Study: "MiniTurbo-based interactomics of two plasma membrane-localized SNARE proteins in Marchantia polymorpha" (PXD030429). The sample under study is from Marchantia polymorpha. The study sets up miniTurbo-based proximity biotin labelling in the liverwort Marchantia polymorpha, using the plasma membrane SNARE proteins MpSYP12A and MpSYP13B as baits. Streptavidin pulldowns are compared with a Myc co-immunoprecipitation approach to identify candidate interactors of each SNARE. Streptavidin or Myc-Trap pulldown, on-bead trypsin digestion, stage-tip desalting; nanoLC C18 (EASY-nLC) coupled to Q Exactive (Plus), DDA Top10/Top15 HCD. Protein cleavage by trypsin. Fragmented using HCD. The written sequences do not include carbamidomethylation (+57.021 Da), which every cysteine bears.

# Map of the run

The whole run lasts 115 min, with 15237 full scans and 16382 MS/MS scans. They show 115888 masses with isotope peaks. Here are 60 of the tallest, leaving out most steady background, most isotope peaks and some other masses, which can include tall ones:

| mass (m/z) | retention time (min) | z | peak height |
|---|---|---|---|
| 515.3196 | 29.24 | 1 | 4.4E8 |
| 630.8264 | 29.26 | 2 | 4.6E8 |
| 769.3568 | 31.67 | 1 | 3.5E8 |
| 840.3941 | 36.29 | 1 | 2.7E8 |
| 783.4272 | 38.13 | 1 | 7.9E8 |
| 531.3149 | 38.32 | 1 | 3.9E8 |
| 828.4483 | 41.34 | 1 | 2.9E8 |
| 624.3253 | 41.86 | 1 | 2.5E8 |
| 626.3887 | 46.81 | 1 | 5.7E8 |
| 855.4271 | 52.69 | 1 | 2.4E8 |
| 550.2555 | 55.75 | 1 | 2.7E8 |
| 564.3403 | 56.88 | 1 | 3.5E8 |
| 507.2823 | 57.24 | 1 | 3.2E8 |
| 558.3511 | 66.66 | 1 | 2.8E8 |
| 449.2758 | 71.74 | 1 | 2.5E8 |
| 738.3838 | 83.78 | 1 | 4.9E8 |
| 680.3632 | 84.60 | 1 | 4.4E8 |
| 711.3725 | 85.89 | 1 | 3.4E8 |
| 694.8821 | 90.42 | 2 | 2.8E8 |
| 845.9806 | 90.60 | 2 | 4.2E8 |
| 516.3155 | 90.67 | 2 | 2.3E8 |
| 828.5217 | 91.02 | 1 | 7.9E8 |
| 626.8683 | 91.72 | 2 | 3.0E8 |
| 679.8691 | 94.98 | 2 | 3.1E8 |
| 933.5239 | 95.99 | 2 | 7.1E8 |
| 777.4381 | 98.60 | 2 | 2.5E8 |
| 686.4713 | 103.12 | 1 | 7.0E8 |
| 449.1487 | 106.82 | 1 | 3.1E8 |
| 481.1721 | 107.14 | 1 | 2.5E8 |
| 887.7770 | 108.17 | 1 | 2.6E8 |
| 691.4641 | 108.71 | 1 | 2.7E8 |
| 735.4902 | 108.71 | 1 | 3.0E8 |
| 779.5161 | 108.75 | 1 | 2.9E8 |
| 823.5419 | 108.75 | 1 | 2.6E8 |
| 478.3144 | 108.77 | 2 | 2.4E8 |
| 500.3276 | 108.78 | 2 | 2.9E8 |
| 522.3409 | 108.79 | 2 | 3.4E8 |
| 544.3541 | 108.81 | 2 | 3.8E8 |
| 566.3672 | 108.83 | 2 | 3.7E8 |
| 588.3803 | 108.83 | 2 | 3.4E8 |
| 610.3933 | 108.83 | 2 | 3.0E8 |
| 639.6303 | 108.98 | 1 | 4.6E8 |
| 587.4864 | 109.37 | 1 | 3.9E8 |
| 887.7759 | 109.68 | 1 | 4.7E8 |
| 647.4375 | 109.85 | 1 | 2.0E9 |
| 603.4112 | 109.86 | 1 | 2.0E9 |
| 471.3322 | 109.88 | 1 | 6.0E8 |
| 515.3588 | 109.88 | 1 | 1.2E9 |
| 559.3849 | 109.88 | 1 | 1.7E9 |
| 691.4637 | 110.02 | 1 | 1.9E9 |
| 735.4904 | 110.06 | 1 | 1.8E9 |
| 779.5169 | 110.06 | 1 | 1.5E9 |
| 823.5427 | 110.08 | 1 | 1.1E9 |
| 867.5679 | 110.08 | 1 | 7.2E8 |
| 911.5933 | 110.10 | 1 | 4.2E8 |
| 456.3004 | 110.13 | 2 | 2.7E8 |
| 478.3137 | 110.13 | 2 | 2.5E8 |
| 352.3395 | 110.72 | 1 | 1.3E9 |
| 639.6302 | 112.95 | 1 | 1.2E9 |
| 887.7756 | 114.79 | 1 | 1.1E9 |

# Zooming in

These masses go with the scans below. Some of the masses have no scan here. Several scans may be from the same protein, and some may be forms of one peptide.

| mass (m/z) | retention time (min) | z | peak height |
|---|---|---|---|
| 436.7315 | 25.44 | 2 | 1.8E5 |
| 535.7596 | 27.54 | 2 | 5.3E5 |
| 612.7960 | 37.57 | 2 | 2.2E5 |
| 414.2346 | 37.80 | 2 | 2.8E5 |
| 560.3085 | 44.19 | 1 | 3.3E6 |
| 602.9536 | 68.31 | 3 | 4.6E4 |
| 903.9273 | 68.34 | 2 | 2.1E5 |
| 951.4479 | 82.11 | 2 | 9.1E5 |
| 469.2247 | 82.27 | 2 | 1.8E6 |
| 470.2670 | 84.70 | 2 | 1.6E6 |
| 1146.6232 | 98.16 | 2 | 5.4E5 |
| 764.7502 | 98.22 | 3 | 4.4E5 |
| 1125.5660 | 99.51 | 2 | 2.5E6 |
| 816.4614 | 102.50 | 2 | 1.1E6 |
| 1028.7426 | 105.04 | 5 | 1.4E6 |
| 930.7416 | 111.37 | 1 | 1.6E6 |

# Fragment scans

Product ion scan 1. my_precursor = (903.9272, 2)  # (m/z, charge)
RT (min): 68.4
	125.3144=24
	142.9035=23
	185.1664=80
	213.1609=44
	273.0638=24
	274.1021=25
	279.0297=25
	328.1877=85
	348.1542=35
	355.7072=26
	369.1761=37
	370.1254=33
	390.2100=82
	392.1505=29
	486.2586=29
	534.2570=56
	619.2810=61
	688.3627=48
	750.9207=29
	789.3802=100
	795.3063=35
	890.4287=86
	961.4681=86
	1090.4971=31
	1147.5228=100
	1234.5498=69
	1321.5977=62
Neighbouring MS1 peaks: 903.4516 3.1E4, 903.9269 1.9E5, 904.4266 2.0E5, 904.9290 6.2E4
Peak labels:
185.1664: a2
213.1609: b2
274.1021: internal-DAS
328.1877: b3
390.2100: y4
486.2586: b5
619.2810: y6
789.3802: y8
890.4287: y9
961.4681: y10
1090.4971: y11
1147.5228: y12
1234.5498: y13
1321.5977: y14
Candidates:
* LVDASSSGEATGINDGASR 99%
From: NOT2/NOT3/NOT5 C-terminal domain-containing protein (AXG93_1299s1050, A0A176WQA9)

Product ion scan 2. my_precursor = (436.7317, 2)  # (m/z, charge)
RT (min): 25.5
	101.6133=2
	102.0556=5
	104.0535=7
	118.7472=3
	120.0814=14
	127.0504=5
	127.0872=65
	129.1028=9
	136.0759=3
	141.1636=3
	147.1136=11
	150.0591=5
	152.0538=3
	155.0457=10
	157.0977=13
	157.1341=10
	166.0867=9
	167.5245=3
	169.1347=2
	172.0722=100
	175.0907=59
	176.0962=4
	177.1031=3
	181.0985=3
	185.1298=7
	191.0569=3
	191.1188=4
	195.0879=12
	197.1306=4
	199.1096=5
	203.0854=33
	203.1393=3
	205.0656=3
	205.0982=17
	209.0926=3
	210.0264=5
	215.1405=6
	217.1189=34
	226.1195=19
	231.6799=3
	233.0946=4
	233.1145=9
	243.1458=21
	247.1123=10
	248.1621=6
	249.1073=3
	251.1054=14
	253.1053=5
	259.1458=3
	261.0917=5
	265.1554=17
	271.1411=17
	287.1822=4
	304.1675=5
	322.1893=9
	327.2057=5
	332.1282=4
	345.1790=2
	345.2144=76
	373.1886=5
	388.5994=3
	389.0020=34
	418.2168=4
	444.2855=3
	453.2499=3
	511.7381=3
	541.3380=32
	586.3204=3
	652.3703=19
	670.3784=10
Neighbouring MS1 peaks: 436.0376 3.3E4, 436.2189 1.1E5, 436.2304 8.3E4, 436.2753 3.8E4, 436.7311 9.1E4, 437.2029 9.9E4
Peak labels:
102.0556: E immonium
104.0535: M immonium
129.1028: y1-H2O
147.1136: y1
175.0907: a2
176.0962: a2 isotope
203.0854: b2
248.1621: y2
327.2057: y3-H2O
332.1282: b3
345.2144: y3
444.2855: y4
541.3380: y5
652.3703: y6-H2O
670.3784: y6
Candidates:
* AMEPVPTK 99%
From: AP complex mu/sigma subunit domain-containing protein (AXG93_2423s1300, A0A176VQG7)

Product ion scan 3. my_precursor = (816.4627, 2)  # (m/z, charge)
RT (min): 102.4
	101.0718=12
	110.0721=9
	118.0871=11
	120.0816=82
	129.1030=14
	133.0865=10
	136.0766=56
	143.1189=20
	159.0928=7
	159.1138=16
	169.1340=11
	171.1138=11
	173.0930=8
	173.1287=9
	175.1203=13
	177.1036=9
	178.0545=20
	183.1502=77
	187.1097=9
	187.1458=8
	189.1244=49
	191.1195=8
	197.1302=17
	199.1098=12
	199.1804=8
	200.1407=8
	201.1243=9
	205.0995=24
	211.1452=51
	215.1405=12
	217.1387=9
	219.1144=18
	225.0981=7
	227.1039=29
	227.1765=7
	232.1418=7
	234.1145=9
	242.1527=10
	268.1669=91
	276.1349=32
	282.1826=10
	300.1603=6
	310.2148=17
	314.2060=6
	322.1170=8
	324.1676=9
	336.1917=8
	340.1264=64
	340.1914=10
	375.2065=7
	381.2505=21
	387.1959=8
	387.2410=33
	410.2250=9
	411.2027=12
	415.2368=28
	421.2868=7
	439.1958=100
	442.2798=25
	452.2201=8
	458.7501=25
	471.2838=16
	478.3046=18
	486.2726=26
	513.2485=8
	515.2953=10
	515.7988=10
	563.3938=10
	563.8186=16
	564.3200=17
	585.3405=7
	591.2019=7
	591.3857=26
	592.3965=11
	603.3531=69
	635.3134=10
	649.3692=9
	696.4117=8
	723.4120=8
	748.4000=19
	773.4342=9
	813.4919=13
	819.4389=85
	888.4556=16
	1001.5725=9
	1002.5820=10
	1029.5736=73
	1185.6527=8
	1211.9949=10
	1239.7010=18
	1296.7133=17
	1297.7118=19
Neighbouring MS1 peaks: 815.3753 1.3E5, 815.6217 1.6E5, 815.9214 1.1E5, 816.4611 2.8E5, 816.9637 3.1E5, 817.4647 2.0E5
Peak labels:
110.0721: H immonium
118.0871: y1
120.0816: F immonium
171.1138: y2-H2O
189.1244: y2
268.1669: internal-PIG
276.1349: internal-GFA
282.1826: internal-LAP
310.2148: internal-PVL
322.1170: b3-H2O
324.1676: internal-SHV
336.1917: y3
340.1264: b3
375.2065: y4-H2O
381.2505: internal-PVLA
410.2250: b8^2
411.2027: a4
415.2368: internal-PIGF
439.1958: b4
458.7501: b9^2
478.3046: internal-PVLAP
486.2726: internal-PIGFA
515.2953: b10^2
515.7988: b10^2 isotope
563.8186: b11^2
564.3200: b11^2 isotope
591.3857: internal-PVLAPL
603.3531: y6
635.3134: b6
748.4000: b7
813.4919: y8
819.4389: b8
1029.5736: b10
1239.7010: b12
Candidates:
* DSHVPVLAPLPIGFAV 99%
From: Uncharacterized protein (AXG93_3102s1480, A0A176W9S1)

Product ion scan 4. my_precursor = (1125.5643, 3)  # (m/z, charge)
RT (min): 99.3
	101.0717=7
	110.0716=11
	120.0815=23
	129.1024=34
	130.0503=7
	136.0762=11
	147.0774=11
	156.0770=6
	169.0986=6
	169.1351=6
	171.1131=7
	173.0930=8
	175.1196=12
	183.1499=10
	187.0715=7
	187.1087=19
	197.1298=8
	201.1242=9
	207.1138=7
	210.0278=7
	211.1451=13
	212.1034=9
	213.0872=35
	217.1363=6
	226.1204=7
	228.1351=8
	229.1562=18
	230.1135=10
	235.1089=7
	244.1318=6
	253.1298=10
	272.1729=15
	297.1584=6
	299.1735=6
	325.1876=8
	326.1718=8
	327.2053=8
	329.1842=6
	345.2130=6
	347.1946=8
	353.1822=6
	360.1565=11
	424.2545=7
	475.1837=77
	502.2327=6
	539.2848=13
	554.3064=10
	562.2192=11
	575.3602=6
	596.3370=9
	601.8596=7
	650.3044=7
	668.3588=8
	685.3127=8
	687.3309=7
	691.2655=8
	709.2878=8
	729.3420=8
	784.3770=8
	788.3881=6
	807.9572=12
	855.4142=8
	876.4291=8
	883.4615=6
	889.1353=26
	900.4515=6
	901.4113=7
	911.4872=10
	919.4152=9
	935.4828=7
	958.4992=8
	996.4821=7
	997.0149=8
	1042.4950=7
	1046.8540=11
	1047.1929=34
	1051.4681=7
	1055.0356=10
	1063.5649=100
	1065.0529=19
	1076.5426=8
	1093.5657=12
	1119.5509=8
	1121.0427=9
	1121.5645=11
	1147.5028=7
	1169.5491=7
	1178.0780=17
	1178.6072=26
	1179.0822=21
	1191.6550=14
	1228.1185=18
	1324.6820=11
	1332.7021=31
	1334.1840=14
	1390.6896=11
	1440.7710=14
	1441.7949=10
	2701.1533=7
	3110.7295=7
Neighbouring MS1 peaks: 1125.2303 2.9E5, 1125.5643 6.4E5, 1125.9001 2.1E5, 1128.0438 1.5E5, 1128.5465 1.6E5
Peak labels:
120.0815: F immonium
175.1196: y1
207.1138: a2
235.1089: b2
272.1729: y2
299.1735: internal-ANL
325.1876: internal-PNI
326.1718: internal-DPL
327.2053: internal-LVN
360.1565: internal-PDF
424.2545: internal-PLVN
475.1837: internal-PDFD
539.2848: internal-PLVND
554.3064: y5
596.3370: y11^2
668.3588: y6
691.2655: b6-H2O
709.2878: b6
807.9572: y15^2
901.4113: b8-H2O
919.4152: b8
1055.0356: y20-NH3^2
1063.5649: y10
1178.0780: y22^2
1191.6550: y11
1332.7021: y25^2
Candidates:
* FSPDFDPLVNDPNGNEPNIVKPANLNPANPR picked at isotope +2 35%
* FSPDFDPLVNDPNGN(deam)EPNIVKPANLNPANPR picked at isotope +1 35%
* FSPDFDPLVNDPN(deam)GNEPNIVKPANLNPANPR picked at isotope +1 20%
The extra dalton could be deamidation or an isotope peak.
From: Uncharacterized protein (AXG93_4492s1540, A0A176W6C3)

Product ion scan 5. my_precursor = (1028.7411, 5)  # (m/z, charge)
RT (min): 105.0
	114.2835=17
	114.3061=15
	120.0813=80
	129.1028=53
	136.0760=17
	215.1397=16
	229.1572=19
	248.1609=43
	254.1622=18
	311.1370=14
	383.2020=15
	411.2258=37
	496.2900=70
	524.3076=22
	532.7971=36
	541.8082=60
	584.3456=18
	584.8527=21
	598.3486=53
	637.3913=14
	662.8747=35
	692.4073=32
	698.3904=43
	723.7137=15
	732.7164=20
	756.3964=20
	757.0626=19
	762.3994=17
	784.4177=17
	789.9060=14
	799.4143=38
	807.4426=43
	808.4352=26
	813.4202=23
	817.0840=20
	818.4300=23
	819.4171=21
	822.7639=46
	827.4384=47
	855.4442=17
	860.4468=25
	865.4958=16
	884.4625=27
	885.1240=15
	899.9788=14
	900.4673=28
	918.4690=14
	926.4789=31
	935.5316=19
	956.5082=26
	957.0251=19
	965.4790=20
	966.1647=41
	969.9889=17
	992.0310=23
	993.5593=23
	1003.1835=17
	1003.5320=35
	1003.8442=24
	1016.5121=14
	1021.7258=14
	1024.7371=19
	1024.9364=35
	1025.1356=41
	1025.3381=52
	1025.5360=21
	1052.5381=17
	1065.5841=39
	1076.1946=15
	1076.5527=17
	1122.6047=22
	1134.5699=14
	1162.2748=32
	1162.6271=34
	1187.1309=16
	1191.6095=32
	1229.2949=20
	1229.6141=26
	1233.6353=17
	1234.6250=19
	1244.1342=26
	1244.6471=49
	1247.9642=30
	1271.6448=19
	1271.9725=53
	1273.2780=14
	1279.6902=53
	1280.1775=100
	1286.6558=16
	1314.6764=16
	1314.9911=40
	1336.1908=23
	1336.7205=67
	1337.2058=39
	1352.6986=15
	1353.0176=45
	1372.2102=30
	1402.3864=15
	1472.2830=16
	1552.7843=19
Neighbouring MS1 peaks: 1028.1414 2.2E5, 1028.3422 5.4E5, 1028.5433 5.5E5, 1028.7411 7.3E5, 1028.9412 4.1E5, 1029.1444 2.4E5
Peak labels: -
Candidates: unknown

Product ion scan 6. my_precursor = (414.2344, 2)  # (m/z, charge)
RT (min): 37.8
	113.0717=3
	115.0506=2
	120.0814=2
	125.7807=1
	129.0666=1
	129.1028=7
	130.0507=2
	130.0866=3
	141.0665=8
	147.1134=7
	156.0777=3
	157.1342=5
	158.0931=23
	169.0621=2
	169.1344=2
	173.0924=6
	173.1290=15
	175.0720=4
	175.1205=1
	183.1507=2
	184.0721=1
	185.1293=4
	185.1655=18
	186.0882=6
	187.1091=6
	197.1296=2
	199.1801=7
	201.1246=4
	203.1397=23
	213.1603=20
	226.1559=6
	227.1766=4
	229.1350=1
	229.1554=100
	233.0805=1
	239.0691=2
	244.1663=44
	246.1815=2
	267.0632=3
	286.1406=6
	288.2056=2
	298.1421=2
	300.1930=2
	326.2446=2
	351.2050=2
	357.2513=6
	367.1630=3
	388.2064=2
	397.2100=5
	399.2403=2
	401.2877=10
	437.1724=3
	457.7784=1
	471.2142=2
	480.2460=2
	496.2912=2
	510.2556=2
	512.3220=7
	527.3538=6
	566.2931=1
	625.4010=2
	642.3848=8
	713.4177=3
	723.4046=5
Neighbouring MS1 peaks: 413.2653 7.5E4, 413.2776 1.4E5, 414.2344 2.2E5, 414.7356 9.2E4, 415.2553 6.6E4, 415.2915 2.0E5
Peak labels:
129.1028: y1-H2O
130.0866: y1-NH3
147.1134: y1
158.0931: a2
169.0621: b2-NH3
186.0882: b2
226.1559: y2-H2O
244.1663: y2
286.1406: internal-DGL
357.2513: y3
527.3538: y5
566.2931: b6-H2O
642.3848: y6
713.4177: y7
Candidates:
* NADGLLPK 99%
From: Uncharacterized protein (AXG93_4492s1540, A0A176W6C3)

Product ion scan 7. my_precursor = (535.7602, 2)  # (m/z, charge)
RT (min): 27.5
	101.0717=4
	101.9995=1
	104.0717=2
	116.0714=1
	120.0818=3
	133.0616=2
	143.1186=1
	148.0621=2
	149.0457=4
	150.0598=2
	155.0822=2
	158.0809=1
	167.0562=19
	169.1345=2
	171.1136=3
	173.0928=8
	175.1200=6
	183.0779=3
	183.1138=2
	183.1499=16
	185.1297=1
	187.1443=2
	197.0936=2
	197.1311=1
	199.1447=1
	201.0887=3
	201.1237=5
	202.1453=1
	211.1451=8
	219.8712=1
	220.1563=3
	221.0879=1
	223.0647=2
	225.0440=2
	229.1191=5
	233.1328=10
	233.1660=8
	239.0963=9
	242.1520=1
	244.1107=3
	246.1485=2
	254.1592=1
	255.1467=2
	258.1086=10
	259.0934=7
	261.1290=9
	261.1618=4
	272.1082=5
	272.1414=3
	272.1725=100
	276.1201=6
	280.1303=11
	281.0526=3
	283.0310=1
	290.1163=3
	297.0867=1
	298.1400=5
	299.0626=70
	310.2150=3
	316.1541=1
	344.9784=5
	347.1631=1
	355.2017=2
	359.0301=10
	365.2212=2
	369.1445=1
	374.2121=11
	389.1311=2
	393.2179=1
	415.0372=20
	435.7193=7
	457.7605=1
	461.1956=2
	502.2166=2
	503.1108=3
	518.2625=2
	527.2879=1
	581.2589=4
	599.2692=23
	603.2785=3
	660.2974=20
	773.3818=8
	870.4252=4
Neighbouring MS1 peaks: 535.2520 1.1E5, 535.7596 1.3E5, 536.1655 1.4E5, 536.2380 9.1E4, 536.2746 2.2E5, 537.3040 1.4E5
Peak labels:
173.0928: a2
175.1200: y1
183.0779: b2-H2O
201.0887: b2
255.1467: y2-NH3
272.1725: y2
280.1303: b3-H2O
298.1400: b3
355.2017: internal-PLGS
389.1311: internal-GSED
393.2179: b4-H2O
435.7193: y8^2
599.2692: internal-PLGSED
603.2785: y5
660.2974: y6
773.3818: y7
870.4252: y8
Candidates:
* EAPLGSEDPR 99%
From: acetyl-CoA carboxytransferase (AXG93_223s1210, A0A176W7B8)

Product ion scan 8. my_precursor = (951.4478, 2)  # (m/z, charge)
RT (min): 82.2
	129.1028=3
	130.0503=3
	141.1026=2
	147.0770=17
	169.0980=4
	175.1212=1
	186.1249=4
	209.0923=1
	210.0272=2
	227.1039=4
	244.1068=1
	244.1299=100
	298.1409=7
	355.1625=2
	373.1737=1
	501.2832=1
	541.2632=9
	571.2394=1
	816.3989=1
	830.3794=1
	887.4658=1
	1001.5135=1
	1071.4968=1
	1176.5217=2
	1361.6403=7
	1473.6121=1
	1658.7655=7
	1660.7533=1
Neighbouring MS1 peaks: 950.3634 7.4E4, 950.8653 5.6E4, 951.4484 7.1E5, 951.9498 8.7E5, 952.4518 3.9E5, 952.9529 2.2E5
Peak labels:
130.0503: y1-NH3
147.0770: y1
169.0980: b2-NH3
186.1249: b2
227.1039: y2-NH3
244.1299: y2
298.1409: internal-EPA
355.1625: y3-H2O
373.1737: y3
501.2832: b5
541.2632: y5
887.4658: b9
1001.5135: b10
1361.6403: b14
1658.7655: b17
Candidates:
* GKPAFSGELNSSGEPAEPQ 90%
From: Uncharacterized protein (AXG93_4492s1540, A0A176W6C3)

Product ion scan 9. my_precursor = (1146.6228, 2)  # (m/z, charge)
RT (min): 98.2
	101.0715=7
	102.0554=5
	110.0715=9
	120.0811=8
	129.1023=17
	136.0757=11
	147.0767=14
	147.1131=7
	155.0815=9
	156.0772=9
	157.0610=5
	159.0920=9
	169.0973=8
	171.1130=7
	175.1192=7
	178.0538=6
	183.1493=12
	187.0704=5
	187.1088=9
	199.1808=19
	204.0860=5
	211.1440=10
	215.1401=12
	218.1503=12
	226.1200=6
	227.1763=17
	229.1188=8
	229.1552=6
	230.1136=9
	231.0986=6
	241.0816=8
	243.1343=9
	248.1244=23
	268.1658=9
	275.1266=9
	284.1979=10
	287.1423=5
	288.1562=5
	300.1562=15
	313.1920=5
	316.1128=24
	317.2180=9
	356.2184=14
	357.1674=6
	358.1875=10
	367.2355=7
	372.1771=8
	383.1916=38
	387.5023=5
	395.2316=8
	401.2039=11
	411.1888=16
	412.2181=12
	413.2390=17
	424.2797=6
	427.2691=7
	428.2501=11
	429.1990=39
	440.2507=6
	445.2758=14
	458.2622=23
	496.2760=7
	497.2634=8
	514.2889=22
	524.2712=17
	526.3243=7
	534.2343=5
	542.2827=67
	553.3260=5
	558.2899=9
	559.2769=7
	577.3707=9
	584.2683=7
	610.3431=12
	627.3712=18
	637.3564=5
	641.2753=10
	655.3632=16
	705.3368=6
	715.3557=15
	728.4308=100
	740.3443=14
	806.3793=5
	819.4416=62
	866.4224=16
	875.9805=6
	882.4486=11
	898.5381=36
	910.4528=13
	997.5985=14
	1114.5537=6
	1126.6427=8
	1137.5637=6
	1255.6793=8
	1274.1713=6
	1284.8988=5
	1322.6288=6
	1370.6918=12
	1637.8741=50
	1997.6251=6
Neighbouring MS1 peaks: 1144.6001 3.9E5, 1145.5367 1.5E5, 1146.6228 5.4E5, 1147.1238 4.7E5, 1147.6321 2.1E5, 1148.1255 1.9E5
Peak labels:
101.0715: Q immonium
102.0554: E immonium
129.1023: y1-H2O
147.1131: y1
199.1808: a2
218.1503: y2
227.1763: b2
268.1658: internal-GLP
300.1562: internal-EGL
316.1128: internal-EEG
317.2180: y3
356.2184: b3
367.2355: internal-VGLP
372.1771: internal-IEE
383.1916: internal-PGLD
412.2181: internal-PSVQ
427.2691: y4-H2O
428.2501: y4-NH3
429.1990: internal-IEEG
445.2758: y4
514.2889: a5
524.2712: b5-H2O
542.2827: b5
627.3712: a6
637.3564: b6-H2O
641.2753: internal-PGLDEE
655.3632: b6
728.4308: y7
819.4416: y16^2
875.9805: y17^2
898.5381: y9
997.5985: y10
1126.6427: y11
1255.6793: y12
1637.8741: y16
Candidates:
* IIEEGLPGLDEEVGLPSVQVAK 95%
From: WRC domain-containing protein (AXG93_3612s1310, A0A176WB32)

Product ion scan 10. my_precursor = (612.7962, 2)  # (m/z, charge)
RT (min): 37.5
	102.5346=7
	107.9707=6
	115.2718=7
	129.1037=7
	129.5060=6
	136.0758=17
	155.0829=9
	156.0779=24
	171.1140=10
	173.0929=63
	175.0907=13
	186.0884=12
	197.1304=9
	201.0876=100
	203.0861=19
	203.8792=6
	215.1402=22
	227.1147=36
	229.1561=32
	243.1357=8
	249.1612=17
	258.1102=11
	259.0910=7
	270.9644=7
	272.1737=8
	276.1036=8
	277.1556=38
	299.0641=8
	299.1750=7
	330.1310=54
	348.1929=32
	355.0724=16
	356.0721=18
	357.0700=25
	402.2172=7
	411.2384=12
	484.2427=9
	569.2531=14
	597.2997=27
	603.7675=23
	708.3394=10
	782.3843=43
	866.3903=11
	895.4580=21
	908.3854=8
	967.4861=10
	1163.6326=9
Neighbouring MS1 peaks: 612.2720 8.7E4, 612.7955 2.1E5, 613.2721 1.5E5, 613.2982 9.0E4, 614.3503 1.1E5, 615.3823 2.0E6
Peak labels:
156.0779: y1
171.1140: internal-LG
173.0929: a2
186.0884: internal-GQ
201.0876: b2
215.1402: internal-EL-CO
227.1147: y2
243.1357: internal-EL
258.1102: internal-GEA
299.1750: internal-LGQ
330.1310: b3
411.2384: y4
597.2997: y6
708.3394: y7-NH3
782.3843: y8
895.4580: y9
Candidates:
* AEELGQGEAIAH 99%
From: acetyl-CoA carboxytransferase (AXG93_223s1210, A0A176W7B8)

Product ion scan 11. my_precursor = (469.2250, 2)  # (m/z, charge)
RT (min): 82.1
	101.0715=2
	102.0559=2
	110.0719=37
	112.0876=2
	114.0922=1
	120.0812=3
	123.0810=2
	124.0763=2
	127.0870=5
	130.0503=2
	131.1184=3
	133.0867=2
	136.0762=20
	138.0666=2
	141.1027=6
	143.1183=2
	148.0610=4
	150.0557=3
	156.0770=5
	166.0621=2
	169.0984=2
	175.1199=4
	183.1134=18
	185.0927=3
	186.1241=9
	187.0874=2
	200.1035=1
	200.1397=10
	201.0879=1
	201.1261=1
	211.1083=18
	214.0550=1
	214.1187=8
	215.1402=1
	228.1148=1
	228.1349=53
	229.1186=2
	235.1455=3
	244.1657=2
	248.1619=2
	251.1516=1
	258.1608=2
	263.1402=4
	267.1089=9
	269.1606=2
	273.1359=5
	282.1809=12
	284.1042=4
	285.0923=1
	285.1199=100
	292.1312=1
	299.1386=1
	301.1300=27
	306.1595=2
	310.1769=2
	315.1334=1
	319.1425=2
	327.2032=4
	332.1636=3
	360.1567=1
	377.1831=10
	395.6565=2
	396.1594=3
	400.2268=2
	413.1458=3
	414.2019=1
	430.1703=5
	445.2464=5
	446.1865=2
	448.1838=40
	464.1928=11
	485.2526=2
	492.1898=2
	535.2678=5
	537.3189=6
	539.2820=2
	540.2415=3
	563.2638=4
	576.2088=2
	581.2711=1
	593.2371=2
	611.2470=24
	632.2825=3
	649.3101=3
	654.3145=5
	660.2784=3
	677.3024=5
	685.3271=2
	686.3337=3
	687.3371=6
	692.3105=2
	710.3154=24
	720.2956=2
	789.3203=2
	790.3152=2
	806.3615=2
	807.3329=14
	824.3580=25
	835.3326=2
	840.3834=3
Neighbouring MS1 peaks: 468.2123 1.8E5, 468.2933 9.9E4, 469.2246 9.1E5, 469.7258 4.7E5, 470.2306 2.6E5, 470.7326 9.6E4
Peak labels: -
Candidates: no peptide assigned

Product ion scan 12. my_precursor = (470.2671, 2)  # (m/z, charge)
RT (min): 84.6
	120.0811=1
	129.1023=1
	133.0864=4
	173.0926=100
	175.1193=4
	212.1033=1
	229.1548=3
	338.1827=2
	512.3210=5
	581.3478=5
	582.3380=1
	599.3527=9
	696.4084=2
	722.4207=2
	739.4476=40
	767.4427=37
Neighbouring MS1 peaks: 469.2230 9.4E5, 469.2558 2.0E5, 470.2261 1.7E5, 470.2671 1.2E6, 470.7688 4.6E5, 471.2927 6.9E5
Peak labels: -
Candidates: no reliable match

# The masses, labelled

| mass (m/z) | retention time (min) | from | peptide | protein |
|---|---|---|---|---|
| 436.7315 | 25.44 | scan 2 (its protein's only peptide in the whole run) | AMEPVPTK | AP complex mu/sigma subunit domain-containing protein (A0A176VQG7) (rests on one peptide) |
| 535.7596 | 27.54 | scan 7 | EAPLGSEDPR | acetyl-CoA carboxytransferase (A0A176W7B8) |
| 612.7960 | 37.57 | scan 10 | AEELGQGEAIAH | acetyl-CoA carboxytransferase (A0A176W7B8) |
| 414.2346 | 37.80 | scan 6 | NADGLLPK | Uncharacterized protein (A0A176W6C3) |
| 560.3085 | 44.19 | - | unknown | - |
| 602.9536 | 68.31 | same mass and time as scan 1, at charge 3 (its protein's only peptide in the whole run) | LVDASSSGEATGINDGASR | NOT2/NOT3/NOT5 C-terminal domain-containing protein (A0A176WQA9) (rests on one peptide) |
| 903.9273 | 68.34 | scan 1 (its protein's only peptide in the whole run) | LVDASSSGEATGINDGASR | NOT2/NOT3/NOT5 C-terminal domain-containing protein (A0A176WQA9) (rests on one peptide) |
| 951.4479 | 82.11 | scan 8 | GKPAFSGELNSSGEPAEPQ | Uncharacterized protein (A0A176W6C3) |
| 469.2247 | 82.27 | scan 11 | unknown | - |
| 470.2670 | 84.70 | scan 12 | unknown | - |
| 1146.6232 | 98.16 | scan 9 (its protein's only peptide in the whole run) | IIEEGLPGLDEEVGLPSVQVAK | WRC domain-containing protein (A0A176WB32) (rests on one peptide) |
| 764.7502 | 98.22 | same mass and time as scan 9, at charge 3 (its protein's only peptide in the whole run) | IIEEGLPGLDEEVGLPSVQVAK | WRC domain-containing protein (A0A176WB32) (rests on one peptide) |
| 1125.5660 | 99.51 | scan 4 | FSPDFDPLVNDPNGNEPNIVKPANLNPANPR picked at isotope +2 (uncertain) | Uncharacterized protein (A0A176W6C3) |
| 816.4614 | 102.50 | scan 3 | DSHVPVLAPLPIGFAV | Uncharacterized protein (A0A176W9S1) |
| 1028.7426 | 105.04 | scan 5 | unknown | - |
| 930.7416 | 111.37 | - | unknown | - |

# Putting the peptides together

- Scans 4, 6 and 8: 3 peptides of Uncharacterized protein (AXG93_4492s1540, A0A176W6C3). These scans cover residues 25-43, 187-217 and 260-267 of its 1023 residues.
- Scans 7 and 10: 2 peptides of acetyl-CoA carboxytransferase (AXG93_223s1210, A0A176W7B8). These scans cover residues 380-391 and 545-554 of its 587 residues.